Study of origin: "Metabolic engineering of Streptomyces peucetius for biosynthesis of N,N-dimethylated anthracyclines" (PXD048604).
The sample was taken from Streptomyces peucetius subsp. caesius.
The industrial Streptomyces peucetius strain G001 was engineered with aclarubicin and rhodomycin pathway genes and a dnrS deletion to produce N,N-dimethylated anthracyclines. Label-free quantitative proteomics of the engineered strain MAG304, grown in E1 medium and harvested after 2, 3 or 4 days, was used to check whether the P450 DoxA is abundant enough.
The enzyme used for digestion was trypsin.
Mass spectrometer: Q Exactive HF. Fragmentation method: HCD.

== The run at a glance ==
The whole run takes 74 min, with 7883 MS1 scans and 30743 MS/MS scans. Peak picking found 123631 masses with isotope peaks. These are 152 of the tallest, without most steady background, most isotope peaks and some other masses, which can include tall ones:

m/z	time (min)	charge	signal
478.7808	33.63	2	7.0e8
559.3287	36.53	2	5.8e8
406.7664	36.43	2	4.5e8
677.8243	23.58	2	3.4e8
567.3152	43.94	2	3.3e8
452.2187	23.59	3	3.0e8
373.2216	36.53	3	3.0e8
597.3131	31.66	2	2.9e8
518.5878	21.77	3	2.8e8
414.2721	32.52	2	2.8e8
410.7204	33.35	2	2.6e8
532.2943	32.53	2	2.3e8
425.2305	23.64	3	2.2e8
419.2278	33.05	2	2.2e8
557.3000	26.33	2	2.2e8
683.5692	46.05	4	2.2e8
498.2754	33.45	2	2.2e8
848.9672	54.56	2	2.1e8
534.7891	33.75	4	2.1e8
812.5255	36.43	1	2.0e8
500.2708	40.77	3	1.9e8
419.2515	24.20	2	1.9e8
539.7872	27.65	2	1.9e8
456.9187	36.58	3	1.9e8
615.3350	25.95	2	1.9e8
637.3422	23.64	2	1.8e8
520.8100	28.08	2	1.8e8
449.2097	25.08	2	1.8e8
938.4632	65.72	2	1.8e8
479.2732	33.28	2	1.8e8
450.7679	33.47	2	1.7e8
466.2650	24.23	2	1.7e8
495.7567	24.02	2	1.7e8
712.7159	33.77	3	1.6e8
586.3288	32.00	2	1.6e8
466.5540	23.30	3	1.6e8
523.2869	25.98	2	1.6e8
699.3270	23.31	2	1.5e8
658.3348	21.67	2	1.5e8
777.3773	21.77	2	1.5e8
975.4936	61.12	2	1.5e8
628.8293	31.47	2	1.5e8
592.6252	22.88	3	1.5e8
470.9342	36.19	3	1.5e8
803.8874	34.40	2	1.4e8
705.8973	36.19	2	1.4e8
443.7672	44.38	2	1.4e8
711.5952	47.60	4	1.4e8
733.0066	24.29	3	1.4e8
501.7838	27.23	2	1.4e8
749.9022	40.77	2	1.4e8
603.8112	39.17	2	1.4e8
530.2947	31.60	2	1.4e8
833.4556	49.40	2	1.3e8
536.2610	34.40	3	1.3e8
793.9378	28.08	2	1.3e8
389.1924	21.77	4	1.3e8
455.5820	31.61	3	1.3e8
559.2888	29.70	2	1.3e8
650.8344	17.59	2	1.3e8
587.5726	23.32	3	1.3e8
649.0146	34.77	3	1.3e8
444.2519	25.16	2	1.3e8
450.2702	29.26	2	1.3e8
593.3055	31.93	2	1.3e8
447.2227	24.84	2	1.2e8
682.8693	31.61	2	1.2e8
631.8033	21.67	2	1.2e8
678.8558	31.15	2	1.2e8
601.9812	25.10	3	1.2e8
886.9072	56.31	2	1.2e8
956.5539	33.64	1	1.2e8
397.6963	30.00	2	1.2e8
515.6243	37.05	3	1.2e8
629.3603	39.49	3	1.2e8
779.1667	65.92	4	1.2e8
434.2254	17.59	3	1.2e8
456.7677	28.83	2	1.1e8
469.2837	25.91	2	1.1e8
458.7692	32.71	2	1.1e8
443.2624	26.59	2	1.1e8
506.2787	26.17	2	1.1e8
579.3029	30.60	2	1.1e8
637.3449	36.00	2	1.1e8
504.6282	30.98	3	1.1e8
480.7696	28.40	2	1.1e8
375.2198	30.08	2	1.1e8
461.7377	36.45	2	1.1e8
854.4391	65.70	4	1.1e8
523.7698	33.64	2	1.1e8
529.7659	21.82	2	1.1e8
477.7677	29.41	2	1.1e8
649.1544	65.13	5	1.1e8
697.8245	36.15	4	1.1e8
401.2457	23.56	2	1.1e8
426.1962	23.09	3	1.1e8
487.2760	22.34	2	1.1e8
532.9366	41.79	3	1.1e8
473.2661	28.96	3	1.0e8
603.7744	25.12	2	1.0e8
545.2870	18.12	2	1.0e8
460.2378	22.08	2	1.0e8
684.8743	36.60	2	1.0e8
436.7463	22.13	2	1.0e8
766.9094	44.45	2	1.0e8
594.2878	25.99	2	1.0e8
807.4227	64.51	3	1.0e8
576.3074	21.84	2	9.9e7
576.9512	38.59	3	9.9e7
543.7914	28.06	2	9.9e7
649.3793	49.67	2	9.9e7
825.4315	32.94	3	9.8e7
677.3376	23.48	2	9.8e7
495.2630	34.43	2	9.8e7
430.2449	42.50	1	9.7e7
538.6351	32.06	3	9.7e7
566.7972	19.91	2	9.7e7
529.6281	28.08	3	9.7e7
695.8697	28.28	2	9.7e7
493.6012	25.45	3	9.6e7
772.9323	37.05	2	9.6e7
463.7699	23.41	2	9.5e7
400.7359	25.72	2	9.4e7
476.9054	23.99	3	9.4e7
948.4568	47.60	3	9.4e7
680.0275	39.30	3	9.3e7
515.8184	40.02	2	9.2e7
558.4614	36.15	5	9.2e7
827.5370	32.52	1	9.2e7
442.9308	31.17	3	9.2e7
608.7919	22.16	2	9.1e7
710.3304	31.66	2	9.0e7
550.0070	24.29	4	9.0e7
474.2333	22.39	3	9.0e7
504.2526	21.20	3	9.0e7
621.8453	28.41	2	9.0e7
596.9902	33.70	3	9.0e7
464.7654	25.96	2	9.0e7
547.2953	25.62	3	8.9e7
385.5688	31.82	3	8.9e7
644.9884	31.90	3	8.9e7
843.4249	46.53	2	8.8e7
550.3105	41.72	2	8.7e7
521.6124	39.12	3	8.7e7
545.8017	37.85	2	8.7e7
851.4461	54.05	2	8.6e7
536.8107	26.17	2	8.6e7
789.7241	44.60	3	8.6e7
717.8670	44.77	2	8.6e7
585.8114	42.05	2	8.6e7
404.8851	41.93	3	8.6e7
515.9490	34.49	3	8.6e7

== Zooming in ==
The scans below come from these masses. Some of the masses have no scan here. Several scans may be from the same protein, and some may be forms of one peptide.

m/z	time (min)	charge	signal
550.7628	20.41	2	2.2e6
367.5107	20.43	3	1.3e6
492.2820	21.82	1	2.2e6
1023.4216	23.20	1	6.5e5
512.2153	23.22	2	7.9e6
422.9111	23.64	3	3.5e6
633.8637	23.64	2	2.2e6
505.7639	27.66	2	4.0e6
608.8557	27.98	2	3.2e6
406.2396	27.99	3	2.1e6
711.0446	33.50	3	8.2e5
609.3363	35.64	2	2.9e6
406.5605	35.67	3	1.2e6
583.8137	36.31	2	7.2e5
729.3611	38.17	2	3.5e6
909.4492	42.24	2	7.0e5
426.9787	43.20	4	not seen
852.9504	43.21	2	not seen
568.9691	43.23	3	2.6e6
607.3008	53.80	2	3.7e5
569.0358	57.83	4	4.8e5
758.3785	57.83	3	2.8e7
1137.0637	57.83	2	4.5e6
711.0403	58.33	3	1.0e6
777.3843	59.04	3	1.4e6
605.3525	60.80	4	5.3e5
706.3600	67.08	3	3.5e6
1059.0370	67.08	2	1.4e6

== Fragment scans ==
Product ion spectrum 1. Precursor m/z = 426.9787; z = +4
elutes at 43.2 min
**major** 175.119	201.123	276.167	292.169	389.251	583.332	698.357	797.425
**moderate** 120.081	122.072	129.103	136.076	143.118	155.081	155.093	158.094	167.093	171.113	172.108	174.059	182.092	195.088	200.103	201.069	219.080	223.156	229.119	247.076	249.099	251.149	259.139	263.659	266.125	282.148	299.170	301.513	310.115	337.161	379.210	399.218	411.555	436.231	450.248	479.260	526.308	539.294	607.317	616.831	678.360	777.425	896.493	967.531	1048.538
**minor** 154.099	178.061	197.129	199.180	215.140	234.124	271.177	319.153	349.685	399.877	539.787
Fragment assignments: 175.119 y1 +R; 276.167 y2 +T; 389.251 y3 +I; 526.308 y4 +H; 263.659 y4(2+); 583.332 y5 +G; 292.169 y5(2+); 698.357 y6 +D; 349.685 y6(2+); 797.425 y7 +V; 399.218 y7(2+); 896.493 y8 +V; 967.531 y9 +A; 616.831 y11(2+) +HQ; 411.555 y11(3+); 247.076 b2 +MD; 158.094 y1-17; 259.139 y2-17; 539.294 y10-18(2+); 539.787 y10-17(2+); 219.080 a2; 143.118 internal-AV-28; 167.093 internal-GH-28; 171.113 internal-AV; 172.108 internal-QA-28; 195.088 internal-GH; 197.129 internal-IT-18; 200.103 internal-QA; 201.123 internal-DL-28; 215.140 internal-IT; 223.156 internal-LH-28; 229.119 internal-DL; 251.149 internal-LH; 266.125 internal-HQ; 299.170 internal-QAV; 310.115 internal-DGH; 337.161 internal-HQA; 379.210 internal-LHQ; 436.231 internal-HQAV; 450.248 internal-LHQA; 479.260 internal-DLLH
Best hit: MDLLHQAVVDGHITR (almost certain, 99%)
From: Dihydropyrimidinase (hydA, A0ABY6IEL8)

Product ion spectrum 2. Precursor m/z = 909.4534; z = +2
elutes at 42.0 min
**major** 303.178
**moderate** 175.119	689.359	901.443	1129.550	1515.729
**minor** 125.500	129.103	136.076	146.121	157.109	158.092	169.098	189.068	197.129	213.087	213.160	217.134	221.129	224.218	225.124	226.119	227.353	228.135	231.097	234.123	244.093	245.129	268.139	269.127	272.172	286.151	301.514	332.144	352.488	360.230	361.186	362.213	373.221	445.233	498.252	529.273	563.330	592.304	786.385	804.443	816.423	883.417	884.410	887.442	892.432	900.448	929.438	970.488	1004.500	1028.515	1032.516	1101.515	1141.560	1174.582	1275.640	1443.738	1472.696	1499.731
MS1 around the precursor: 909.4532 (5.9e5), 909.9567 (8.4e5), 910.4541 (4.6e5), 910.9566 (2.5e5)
Fragment assignments: 175.119 y1 +R; 303.178 y2 +Q; 689.359 y6; 901.443 y8 +PN(deam); 189.068 b2 +MG; 816.423 b7; 1129.550 b10 +TPN(deam); 1515.729 b14; 157.109 y1-18; 158.092 y1-17; 286.151 y2-17; 884.410 y8-17; 1141.560 y10-17; 1499.731 y13-17; 900.448 prec-18(2+); 213.087 internal-PN(deam); 217.134 internal-PF-28; 244.093 internal-DQ; 245.129 internal-PF
Best hit: MGLPFNRTPN(deam)GTIDQR (highly likely, 90%)

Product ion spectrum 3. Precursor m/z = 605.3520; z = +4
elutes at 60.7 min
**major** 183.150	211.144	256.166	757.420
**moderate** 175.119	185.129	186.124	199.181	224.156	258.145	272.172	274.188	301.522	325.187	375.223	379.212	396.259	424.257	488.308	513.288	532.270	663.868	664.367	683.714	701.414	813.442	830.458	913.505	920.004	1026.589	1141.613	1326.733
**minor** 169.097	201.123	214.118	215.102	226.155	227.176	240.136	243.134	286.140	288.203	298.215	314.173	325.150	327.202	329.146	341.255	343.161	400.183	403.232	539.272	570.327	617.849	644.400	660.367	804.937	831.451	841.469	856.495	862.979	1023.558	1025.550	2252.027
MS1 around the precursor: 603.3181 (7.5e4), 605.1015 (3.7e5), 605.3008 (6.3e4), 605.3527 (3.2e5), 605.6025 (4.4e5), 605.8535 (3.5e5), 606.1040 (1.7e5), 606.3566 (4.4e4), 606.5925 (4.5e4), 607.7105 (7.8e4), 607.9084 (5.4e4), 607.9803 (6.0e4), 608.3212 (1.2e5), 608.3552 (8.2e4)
Fragment assignments: none made
Best hit: no confident match

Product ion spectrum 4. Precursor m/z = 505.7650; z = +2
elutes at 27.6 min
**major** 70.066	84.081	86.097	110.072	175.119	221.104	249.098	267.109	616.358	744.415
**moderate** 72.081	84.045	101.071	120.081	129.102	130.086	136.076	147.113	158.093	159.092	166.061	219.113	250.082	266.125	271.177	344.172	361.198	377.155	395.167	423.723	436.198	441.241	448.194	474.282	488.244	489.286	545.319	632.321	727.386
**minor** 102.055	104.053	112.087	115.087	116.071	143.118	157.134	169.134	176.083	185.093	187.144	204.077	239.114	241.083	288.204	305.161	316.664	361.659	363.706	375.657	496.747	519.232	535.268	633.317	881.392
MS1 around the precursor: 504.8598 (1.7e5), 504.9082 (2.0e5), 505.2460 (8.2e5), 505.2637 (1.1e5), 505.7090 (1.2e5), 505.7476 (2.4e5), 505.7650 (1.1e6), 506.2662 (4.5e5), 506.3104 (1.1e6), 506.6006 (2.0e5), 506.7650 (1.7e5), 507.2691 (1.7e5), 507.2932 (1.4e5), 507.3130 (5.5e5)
Fragment assignments: 175.119 y1 +R; 361.198 y2 +W; 474.282 y3 +L; 545.319 y4 +A; 616.358 y5 +A; 744.415 y6 +Q; 441.241 y7(2+) +H; 267.109 b2 +EH; 395.167 b3 +Q; 158.093 y1-17; 344.172 y2-17; 727.386 y6-17; 249.098 b2-18; 377.155 b3-18; 448.194 b4-18; 519.232 b5-18; 632.321 b6-18; 316.664 b6-18(2+); 102.055 a1; 239.114 a2; 266.125 internal-HQ; 84.045 immonium E-18; 86.097 immonium L/I; 101.071 immonium Q; 110.072 immonium H; 112.087 immonium R-17; 159.092 immonium W
Best hit: EHQAALWR (almost certain, 99%)
From: Dihydropyrimidinase (hydA, A0ABY6IEL8)

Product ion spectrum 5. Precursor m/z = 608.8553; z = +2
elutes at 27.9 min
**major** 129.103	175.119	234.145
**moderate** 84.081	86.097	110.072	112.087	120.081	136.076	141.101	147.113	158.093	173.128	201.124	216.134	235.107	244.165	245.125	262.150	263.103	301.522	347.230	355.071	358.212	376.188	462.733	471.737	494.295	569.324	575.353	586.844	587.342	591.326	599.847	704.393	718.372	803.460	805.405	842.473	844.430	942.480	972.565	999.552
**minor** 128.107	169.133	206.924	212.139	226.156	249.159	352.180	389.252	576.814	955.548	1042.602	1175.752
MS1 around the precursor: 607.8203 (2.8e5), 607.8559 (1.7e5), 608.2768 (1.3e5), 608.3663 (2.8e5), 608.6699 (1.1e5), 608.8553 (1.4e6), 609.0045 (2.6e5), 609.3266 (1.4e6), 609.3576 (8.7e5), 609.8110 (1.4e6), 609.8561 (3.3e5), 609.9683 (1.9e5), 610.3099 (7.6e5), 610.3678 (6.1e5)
Fragment assignments: 175.119 y1 +R; 262.150 y2 +S; 575.353 y5 +TVL; 704.393 y6 +E; 803.460 y7 +V; 201.124 b2 +VT; 842.473 b8; 955.548 b9 +L; 1042.602 b10 +S; 158.093 y1-17; 245.125 y2-17; 358.212 y3-17; 999.552 y9-17; 173.128 a2; 599.847 prec-18(2+); 86.097 immonium L/I; 112.087 immonium R-17
Best hit: VTGRVETVLSR (almost certain, 99%)
From: Dihydropyrimidinase (hydA, A0ABY6IEL8)

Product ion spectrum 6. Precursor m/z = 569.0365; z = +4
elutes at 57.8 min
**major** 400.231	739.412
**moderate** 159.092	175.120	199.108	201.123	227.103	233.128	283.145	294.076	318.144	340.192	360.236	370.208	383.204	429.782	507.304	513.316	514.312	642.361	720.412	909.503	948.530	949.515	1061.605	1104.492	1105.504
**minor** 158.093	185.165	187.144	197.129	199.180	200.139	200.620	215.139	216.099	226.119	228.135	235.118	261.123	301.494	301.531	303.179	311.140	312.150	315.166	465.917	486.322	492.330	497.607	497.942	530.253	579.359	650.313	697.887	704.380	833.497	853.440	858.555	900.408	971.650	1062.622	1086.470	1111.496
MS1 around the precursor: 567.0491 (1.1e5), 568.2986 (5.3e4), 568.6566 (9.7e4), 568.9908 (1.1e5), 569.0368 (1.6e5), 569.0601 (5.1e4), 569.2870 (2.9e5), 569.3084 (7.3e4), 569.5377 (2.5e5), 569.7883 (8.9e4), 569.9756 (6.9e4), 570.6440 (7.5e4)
Fragment assignments: 175.120 y1 +R; 303.179 y3 +GA; 400.231 y4 +P; 200.620 y4(2+); 513.316 y5 +L; 642.361 y6 +E; 739.412 y7 +P; 370.208 y7(2+); 311.140 b2 +FY; 1104.492 b10; 158.093 y1-17; 383.204 y4-17; 900.408 b9-18; 1086.470 b10-18; 283.145 a2; 199.108 internal-PE-28; 226.119 internal-PGA; 227.103 internal-PE; 233.128 internal-PY-28; 235.118 internal-PH; 261.123 internal-PY; 318.144 internal-PYG; 159.092 immonium W; 1105.504 b10 M+1
Best hit: FYGSPHAGTWPYGLPELPGAR (highly likely, 90%)

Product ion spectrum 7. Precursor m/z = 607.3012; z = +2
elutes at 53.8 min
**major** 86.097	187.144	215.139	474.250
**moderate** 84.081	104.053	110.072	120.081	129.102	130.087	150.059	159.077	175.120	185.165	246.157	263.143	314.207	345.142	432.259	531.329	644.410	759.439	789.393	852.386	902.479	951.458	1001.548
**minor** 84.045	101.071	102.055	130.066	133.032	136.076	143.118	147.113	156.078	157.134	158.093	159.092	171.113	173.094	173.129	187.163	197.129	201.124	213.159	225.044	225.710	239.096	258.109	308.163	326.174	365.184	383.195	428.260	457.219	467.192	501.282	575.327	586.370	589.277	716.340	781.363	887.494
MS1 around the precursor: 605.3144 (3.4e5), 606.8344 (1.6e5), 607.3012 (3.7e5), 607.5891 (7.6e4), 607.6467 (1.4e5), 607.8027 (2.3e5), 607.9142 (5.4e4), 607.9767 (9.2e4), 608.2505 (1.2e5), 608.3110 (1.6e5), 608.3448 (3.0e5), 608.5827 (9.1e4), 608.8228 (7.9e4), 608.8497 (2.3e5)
Fragment assignments: 150.059 y1 +M; 263.143 y2 +L; 467.192 b4; 852.386 b8; 951.458 b9 +V; 258.109 internal-GEA; 84.045 immonium E-18; 84.081 immonium K-17; 86.097 immonium L/I; 102.055 immonium E; 104.053 immonium M; 120.081 immonium F
Best hit: FGFDKGEAVLM (more likely than not, 80%) or something unlisted (less likely, 20%)

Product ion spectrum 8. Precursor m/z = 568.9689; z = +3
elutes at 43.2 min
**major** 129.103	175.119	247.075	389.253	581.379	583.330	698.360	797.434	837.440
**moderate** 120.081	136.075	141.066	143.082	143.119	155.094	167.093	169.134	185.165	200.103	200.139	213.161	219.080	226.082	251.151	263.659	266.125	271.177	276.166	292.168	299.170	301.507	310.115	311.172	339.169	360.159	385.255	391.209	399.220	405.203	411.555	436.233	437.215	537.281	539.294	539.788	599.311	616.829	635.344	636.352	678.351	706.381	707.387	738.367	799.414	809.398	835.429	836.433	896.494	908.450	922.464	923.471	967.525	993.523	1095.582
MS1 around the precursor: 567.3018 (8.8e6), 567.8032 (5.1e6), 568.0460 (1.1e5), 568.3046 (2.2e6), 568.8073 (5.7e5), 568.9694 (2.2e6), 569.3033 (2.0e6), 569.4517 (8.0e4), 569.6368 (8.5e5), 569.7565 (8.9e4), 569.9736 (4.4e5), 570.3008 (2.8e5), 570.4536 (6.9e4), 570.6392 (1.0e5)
Same neutral mass as scan 1, at another charge and at about the same time. Shared peaks include that scan's y5, y5(2+), y6, y7, y7(2+), y8, y9 and y11(2+).
Fragment assignments: 175.119 y1 +R; 276.166 y2 +T; 389.253 y3 +I; 263.659 y4(2+) +H; 583.330 y5 +G; 292.168 y5(2+); 698.360 y6 +D; 797.434 y7 +V; 399.220 y7(2+); 896.494 y8 +V; 967.525 y9 +A; 1095.582 y10 +Q; 616.829 y11(2+) +H; 247.075 b2 +MD; 360.159 b3 +L; 738.367 b6 +LHQ; 809.398 b7 +A; 405.203 b7(2+); 539.294 y10-18(2+); 539.788 y10-17(2+); 219.080 a2; 200.103 internal-QA; 251.151 internal-LH; 266.125 internal-HQ; 299.170 internal-QAV; 310.115 internal-DGH; 436.233 internal-HQAV
Best hit: MDLLHQAVVDGHITR (almost certain, 99%)
From: Dihydropyrimidinase (hydA, A0ABY6IEL8)

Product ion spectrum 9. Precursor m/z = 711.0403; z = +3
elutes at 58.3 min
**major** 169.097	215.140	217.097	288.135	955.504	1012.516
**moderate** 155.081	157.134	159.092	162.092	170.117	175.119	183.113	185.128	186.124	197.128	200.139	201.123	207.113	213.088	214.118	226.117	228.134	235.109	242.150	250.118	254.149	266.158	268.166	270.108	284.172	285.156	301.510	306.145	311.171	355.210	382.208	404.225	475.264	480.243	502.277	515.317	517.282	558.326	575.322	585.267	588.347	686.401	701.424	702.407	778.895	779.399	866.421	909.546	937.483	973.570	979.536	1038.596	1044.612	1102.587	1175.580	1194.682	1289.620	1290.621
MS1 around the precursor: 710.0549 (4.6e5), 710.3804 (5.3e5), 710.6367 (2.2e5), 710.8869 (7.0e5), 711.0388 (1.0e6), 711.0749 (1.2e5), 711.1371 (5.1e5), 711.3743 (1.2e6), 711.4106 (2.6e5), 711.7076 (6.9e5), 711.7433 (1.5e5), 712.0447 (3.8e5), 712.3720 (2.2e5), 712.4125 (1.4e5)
Fragment assignments: 284.172 y2 +HK; 355.210 y3 +A; 502.277 y4 +F; 686.401 y6 +AL; 955.504 y9 +PGD; 1012.516 y10 +G; 1175.580 y11 +Y; 1289.620 y12 +N; 778.895 y15(2+) +PAV; 235.109 b2 +FS; 306.145 b3 +A; 575.322 b6 +LGV; 937.483 y9-18; 217.097 b2-18; 288.135 b3-18; 207.113 a2; 242.150 internal-ALG; 254.149 internal-GVP; 268.166 internal-VPA; 270.108 internal-PGD; 285.156 internal-AVN; 382.208 internal-PAVN; 779.399 y15(2+) M+1; 1290.621 y12 M+1
Best hit: FSALGVPAVNYGPGDALFAHK (almost certain, 99%)
From: Succinyl-diaminopimelate desuccinylase (dapE, A0ABY6IBW5)

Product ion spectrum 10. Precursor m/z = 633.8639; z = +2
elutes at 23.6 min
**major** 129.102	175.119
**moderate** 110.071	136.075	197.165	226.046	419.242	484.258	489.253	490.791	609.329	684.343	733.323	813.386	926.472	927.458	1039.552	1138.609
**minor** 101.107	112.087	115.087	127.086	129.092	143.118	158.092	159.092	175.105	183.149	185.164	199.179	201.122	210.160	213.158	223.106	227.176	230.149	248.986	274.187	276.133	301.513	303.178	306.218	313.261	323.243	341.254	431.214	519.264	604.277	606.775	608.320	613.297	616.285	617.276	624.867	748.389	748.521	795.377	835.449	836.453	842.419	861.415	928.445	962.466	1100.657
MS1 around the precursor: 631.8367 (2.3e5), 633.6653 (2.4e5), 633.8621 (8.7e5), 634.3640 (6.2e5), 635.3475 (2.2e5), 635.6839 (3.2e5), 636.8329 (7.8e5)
Fragment assignments: 175.119 y1 +R; 484.258 y4 +ATH; 613.297 y5 +E; 684.343 y6 +A; 813.386 y7 +E; 926.472 y8 +L; 1039.552 y9 +L; 1138.609 y10 +V; 341.254 b3 +KVL; 158.092 y1-17; 795.377 y7-18; 210.160 b2-18; 323.243 b3-18; 419.242 b8-17(2+); 101.107 a1; 313.261 a3; 624.867 prec-18(2+); 185.164 internal-VL-28; 199.179 internal-LL-28; 213.158 internal-VL; 227.176 internal-LL; 110.071 immonium H; 112.087 immonium R-17
Best hit: KVLLEAEATHR (almost certain, 99%)
From: Dihydropyrimidinase (hydA, A0ABY6IEL8)

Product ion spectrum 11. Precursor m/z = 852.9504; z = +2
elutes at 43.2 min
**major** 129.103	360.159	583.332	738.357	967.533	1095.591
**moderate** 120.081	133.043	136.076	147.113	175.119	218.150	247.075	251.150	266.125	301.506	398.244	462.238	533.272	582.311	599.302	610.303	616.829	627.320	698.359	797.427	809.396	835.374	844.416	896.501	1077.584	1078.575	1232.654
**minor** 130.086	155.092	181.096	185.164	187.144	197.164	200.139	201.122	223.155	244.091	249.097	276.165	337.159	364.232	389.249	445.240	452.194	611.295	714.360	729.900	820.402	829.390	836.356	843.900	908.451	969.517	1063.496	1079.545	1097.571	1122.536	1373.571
Same neutral mass as scan 1, in a different charge state and at about the same time. Recurring here: that scan's y2, y3, y5, y6, y7, y8, y9 and y11(2+).
Fragment assignments: 175.119 y1 +R; 276.165 y2 +T; 389.249 y3 +I; 583.332 y5 +GH; 698.359 y6 +D; 797.427 y7 +V; 896.501 y8 +V; 967.533 y9 +A; 1095.591 y10 +Q; 1232.654 y11 +H; 616.829 y11(2+); 247.075 b2 +MD; 360.159 b3 +L; 610.303 b5 +LH; 738.357 b6 +Q; 809.396 b7 +A; 1077.584 y10-18; 1078.575 y10-17; 582.311 a5; 223.155 internal-LH-28; 251.150 internal-LH; 266.125 internal-HQ; 337.159 internal-HQA; 364.232 internal-LLH
Best hit: MDLLHQAVVDGHITR (almost certain, 99%)
From: Dihydropyrimidinase (hydA, A0ABY6IEL8)

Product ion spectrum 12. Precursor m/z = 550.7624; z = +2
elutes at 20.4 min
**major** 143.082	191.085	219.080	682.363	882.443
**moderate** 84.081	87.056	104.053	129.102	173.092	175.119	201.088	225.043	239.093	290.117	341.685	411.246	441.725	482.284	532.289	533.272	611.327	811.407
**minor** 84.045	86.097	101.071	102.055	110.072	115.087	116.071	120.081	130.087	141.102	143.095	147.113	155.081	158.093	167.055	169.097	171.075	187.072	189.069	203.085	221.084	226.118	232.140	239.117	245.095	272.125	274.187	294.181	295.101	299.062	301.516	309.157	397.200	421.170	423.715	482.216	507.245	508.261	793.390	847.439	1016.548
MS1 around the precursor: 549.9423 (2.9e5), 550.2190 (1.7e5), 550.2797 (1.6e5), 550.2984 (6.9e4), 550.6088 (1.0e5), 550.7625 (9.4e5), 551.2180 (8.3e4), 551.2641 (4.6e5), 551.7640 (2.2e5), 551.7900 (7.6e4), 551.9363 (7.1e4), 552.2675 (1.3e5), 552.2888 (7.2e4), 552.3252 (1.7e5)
Fragment assignments: 175.119 y1 +R; 274.187 y2 +V; 411.246 y3 +H; 482.284 y4 +A; 611.327 y5 +E; 682.363 y6 +A; 341.685 y6(2+); 811.407 y7 +E; 882.443 y8 +A; 441.725 y8(2+); 507.245 y9(2+) +M; 219.080 b2 +SM; 290.117 b3 +A; 158.093 y1-17; 793.390 y7-18; 397.200 y7-18(2+); 191.085 a2; 173.092 internal-AE-28; 201.088 internal-AE; 203.085 internal-MA; 272.125 internal-AEA; 84.045 immonium E-18; 102.055 immonium E; 104.053 immonium M; 110.072 immonium H
Best hit: SMAEAEAHVR (almost certain, 99%)
From: Succinyl-diaminopimelate desuccinylase (dapE, A0ABY6IBW5)

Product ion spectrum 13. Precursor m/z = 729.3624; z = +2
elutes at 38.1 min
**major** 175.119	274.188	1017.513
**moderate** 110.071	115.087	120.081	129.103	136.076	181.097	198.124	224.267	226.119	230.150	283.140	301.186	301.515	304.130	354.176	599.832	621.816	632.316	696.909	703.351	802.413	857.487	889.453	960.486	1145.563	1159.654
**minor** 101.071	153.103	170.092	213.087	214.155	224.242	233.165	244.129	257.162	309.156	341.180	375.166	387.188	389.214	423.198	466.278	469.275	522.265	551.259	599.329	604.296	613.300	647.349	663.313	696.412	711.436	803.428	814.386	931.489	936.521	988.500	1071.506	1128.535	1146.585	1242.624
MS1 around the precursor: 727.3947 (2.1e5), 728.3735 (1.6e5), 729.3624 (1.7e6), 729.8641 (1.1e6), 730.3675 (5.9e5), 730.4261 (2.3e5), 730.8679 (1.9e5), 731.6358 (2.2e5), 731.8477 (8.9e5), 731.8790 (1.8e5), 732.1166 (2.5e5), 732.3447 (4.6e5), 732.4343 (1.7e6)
Fragment assignments: 175.119 y1 +R; 274.188 y2 +V; 389.214 y3 +D; 632.316 y5 +GW; 703.351 y6 +A; 889.453 y8 +SV; 960.486 y9 +A; 1017.513 y10 +G; 1145.563 y11 +Q; 1242.624 y12 +P; 621.816 y12(2+); 257.162 y2-17; 1128.535 y11-17; 613.300 y12-17(2+); 423.198 b5-18; 551.259 b7-18; 198.124 internal-PQ-28; 226.119 internal-PQ; 283.140 internal-PQG; 354.176 internal-PQGA; 101.071 immonium Q
Best hit: GGTPQGASVAGWDVR (almost certain, 99%)

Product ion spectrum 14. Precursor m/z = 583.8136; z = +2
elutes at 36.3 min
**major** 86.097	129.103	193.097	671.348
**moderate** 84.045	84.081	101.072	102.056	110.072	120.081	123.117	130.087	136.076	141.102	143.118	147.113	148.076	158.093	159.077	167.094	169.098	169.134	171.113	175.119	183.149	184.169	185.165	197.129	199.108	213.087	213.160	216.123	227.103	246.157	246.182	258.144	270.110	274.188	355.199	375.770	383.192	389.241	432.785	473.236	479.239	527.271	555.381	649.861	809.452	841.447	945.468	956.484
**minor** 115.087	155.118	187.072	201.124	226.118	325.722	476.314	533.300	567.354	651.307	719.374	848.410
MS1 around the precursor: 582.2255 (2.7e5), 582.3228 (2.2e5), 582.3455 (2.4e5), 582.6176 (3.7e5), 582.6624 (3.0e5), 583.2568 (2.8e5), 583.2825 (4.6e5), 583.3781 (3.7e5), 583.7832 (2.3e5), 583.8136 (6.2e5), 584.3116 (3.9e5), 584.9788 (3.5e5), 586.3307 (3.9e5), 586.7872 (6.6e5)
Fragment assignments: 175.119 y1 +R; 671.348 y6; 841.447 y8 +GL; 956.484 y9 +N(deam); 527.271 y10(2+) +P; 383.192 b4; 158.093 y1-17; 183.149 a2; 355.199 a4; 270.110 internal-PN(deam)G; 84.045 immonium E-18; 86.097 immonium L/I; 102.056 immonium E
Best hit: IPN(deam)GLPGVENR (almost certain, 99%)
From: Dihydropyrimidinase (hydA, A0ABY6IEL8)

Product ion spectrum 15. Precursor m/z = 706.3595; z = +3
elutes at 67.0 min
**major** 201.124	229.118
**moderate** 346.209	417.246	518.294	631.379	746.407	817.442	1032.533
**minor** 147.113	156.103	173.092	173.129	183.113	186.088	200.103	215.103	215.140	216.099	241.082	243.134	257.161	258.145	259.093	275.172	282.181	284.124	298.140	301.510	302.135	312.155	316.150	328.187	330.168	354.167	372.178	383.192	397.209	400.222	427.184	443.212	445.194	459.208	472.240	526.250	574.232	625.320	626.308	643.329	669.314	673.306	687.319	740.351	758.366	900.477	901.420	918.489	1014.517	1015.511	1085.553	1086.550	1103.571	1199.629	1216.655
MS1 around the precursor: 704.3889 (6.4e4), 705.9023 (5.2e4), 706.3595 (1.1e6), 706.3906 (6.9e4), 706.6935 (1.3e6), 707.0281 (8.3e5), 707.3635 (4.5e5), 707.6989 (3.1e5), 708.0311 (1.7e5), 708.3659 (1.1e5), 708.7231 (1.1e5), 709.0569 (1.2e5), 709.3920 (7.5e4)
Fragment assignments: 147.113 y1 +K; 275.172 y2 +Q; 346.209 y3 +A; 417.246 y4 +A; 518.294 y5 +T; 631.379 y6 +L; 746.407 y7 +D; 817.442 y8 +A; 918.489 y9 +T; 1032.533 y10 +N; 1103.571 y11 +A; 1216.655 y12 +L; 229.118 b2 +DL; 328.187 b3 +V; 443.212 b4 +D; 643.329 b6 +SL; 901.420 b8 +EE; 257.161 y2-18; 258.145 y2-17; 400.222 y4-17; 900.477 y9-18; 1015.511 y10-17; 1086.550 y11-17; 1199.629 y12-17; 625.320 b6-18; 201.124 a2; 173.092 internal-TA; 186.088 internal-AN; 200.103 internal-AQ; 215.103 internal-VD; 215.140 internal-LT; 216.099 internal-NT; 241.082 internal-EE-18; 243.134 internal-LE; 259.093 internal-EE; 284.124 internal-VDS-18; 298.140 internal-DSL-18; 302.135 internal-VDS; 312.155 internal-SLE-18; 316.150 internal-DSL; 330.168 internal-SLE; 354.167 internal-LEE-18; 372.178 internal-LEE; 445.194 internal-DSLE; 459.208 internal-SLEE
Best hit: DLVDSLEELANTADLTAAQK (almost certain, 99%)

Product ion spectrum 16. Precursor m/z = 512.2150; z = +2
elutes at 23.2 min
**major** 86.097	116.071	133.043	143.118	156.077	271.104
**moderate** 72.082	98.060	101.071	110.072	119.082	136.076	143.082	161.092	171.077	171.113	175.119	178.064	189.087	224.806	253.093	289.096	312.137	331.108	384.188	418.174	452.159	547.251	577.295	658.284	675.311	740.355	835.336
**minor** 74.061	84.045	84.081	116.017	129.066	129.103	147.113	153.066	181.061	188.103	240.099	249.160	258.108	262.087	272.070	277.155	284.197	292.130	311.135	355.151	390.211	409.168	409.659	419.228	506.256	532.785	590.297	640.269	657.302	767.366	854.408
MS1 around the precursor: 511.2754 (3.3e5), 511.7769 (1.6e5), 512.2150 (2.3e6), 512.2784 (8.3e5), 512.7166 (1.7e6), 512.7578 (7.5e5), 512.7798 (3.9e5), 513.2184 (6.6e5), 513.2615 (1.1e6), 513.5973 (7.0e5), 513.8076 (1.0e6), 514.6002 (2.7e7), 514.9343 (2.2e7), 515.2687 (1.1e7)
Fragment assignments: 156.077 y1 +H; 271.104 y2 +D; 384.188 y3 +L; 547.251 y4 +Y; 675.311 y5 +Q; 835.336 y6 +C(cam); 418.174 y6(2+); 189.087 b2 +ST; 253.093 y2-18; 657.302 y5-18; 658.284 y5-17; 409.168 y6-18(2+); 409.659 y6-17(2+); 171.077 b2-18; 331.108 b3-18; 161.092 a2; 249.160 internal-YL-28; 262.087 internal-TC(cam); 277.155 internal-YL; 289.096 internal-C(cam)Q; 292.130 internal-QY; 452.159 internal-C(cam)QY; 74.061 immonium T; 84.045 immonium Q-17; 86.097 immonium L/I; 101.071 immonium Q; 110.072 immonium H; 133.043 immonium C(cam); 136.076 immonium Y
Best hit: STC(cam)QYLDH (almost certain, 99%)
From: Dihydropyrimidinase (hydA, A0ABY6IEL8)
Looks chimeric with: AVIYASGGTGK, 2+, precursor 512.28. Ions: 147.113 y1; 171.113 b2; 284.197 b3; 419.228 y5; 506.256 y6; 577.295 y7; 740.355 y8

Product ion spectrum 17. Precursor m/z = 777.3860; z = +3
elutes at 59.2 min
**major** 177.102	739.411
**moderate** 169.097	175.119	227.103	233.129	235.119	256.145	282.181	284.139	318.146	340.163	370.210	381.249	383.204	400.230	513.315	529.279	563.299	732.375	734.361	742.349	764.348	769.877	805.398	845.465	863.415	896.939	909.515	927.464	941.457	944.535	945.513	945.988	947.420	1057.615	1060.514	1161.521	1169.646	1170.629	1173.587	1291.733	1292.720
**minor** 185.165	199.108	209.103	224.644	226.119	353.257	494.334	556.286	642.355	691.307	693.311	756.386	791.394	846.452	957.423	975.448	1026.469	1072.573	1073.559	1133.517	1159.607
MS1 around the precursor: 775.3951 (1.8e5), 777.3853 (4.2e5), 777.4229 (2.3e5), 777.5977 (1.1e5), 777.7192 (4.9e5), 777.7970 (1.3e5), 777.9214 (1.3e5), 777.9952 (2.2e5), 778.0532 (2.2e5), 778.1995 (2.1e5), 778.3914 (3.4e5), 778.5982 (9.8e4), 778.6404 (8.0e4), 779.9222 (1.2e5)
Fragment assignments: 175.119 y1 +R; 400.230 y4 +PGA; 513.315 y5 +L; 642.355 y6 +E; 739.411 y7 +P; 370.210 y7(2+); 909.515 y9 +GL; 1072.573 y10 +Y; 1169.646 y11 +P; 975.448 b9; 1161.521 b10 +W; 383.204 y4-17; 957.423 b9-18; 177.102 a1; 340.163 a2; 1133.517 a10; 226.119 internal-PGA; 318.146 internal-PYG
Best hit: (cam)-FYGSPHAGTWPYGLPELPGAR (less likely, 25%) or FYGSPH(cam)AGTWPYGLPELPGAR (less likely, 10%) or something unlisted (more likely than not, 65%)
Localization is not certain.

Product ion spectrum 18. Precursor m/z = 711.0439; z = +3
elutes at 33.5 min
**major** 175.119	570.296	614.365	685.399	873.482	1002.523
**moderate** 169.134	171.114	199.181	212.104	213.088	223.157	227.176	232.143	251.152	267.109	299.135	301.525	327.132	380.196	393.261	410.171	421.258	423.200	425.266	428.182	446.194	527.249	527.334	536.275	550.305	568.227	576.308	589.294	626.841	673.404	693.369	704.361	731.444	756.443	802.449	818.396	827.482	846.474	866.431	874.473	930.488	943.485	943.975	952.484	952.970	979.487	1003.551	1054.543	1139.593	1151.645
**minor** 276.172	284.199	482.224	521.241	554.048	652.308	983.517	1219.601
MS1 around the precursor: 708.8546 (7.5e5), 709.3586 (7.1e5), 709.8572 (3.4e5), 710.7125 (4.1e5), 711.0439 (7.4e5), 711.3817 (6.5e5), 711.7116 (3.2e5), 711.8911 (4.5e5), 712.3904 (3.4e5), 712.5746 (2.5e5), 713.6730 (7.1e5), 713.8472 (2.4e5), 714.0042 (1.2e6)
Fragment assignments: 175.119 y1 +R; 527.334 y5; 614.365 y6 +S; 685.399 y7 +A; 756.443 y8 +A; 827.482 y9 +A; 866.431 y18(2+); 952.484 y20(2+) +TA; 227.176 b2 +IL; 943.485 y20-18(2+); 943.975 y20-17(2+); 199.181 a2
Best hit: ILTAGSRTDETGTAAASPLAAR isolated at M+1 (highly likely, 90%)

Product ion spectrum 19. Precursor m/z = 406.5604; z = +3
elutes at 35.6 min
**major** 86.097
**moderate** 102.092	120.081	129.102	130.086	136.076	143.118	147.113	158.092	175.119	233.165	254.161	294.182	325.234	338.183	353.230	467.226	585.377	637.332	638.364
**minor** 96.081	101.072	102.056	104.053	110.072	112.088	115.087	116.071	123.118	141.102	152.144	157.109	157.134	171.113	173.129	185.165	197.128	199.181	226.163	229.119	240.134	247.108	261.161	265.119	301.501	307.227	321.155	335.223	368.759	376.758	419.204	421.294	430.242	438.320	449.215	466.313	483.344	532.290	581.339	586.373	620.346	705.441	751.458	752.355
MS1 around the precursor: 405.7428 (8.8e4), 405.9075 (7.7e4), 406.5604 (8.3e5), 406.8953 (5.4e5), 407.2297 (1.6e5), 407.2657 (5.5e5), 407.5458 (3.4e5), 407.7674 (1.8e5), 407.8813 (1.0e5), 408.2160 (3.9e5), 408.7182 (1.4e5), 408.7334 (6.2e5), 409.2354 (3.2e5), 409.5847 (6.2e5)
Fragment assignments: 175.119 y1 +R; 338.183 y2 +Y; 467.226 y3 +E; 637.332 y5 +GL; 752.355 y6 +D; 254.161 b2 +RP; 353.230 b3 +V; 466.313 b4 +I; 581.339 b5 +D; 638.364 b6 +G; 157.109 y1-18; 158.092 y1-17; 321.155 y2-17; 449.215 y3-18; 335.223 b3-18; 620.346 b6-18; 325.234 a3; 438.320 a4; 143.118 internal-GL-28; 171.113 internal-GL; 197.128 internal-PV; 229.119 internal-ID; 86.097 immonium L/I; 102.056 immonium E; 112.088 immonium R-17; 136.076 immonium Y
Best hit: RPVIDGLEYR (almost certain, 99%)
From: Succinyl-diaminopimelate desuccinylase (dapE, A0ABY6IBW5)

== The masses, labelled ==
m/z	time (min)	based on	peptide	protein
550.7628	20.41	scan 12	SMAEAEAHVR	dapE
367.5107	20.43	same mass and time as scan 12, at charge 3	SMAEAEAHVR	dapE
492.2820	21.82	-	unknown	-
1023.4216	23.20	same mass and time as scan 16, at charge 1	STC(cam)QYLDH	hydA
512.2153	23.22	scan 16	STC(cam)QYLDH	hydA
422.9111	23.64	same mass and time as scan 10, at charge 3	KVLLEAEATHR	hydA
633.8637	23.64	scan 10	KVLLEAEATHR	hydA
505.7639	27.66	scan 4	EHQAALWR	hydA
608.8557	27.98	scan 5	VTGRVETVLSR	hydA
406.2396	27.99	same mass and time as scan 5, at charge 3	VTGRVETVLSR	hydA
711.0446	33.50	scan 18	ILTAGSRTDETGTAAASPLAAR isolated at M+1	-
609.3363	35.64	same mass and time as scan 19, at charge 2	RPVIDGLEYR	dapE
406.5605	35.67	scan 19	RPVIDGLEYR	dapE
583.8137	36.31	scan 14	IPN(deam)GLPGVENR	hydA
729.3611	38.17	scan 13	GGTPQGASVAGWDVR	-
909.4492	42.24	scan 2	MGLPFNRTPN(deam)GTIDQR	-
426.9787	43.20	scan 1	MDLLHQAVVDGHITR	hydA
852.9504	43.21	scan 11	MDLLHQAVVDGHITR	hydA
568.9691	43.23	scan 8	MDLLHQAVVDGHITR	hydA
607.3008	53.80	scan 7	FGFDKGEAVLM (uncertain)	-
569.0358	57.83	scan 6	FYGSPHAGTWPYGLPELPGAR	-
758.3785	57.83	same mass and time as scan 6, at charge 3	FYGSPHAGTWPYGLPELPGAR	-
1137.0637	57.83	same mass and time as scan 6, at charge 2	FYGSPHAGTWPYGLPELPGAR	-
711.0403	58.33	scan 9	FSALGVPAVNYGPGDALFAHK	dapE
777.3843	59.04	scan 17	(cam)-FYGSPHAGTWPYGLPELPGAR (only a guess)	-
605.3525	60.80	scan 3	unknown	-
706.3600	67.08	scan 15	DLVDSLEELANTADLTAAQK	-
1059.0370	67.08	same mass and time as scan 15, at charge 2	DLVDSLEELANTADLTAAQK	-

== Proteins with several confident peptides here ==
- Scans 1, 4, 5, 8, 10, 11, 14 and 16: 6 peptides of Dihydropyrimidinase (hydA, A0ABY6IEL8). These scans cover residues 219-229, 301-308, 341-366, 428-438 and 461-468 of its 468 residues.
- Scans 9, 12 and 19: 3 peptides of Succinyl-diaminopimelate desuccinylase (dapE, A0ABY6IBW5). These scans cover residues 212-221, 255-264 and 316-336 of its 359 residues.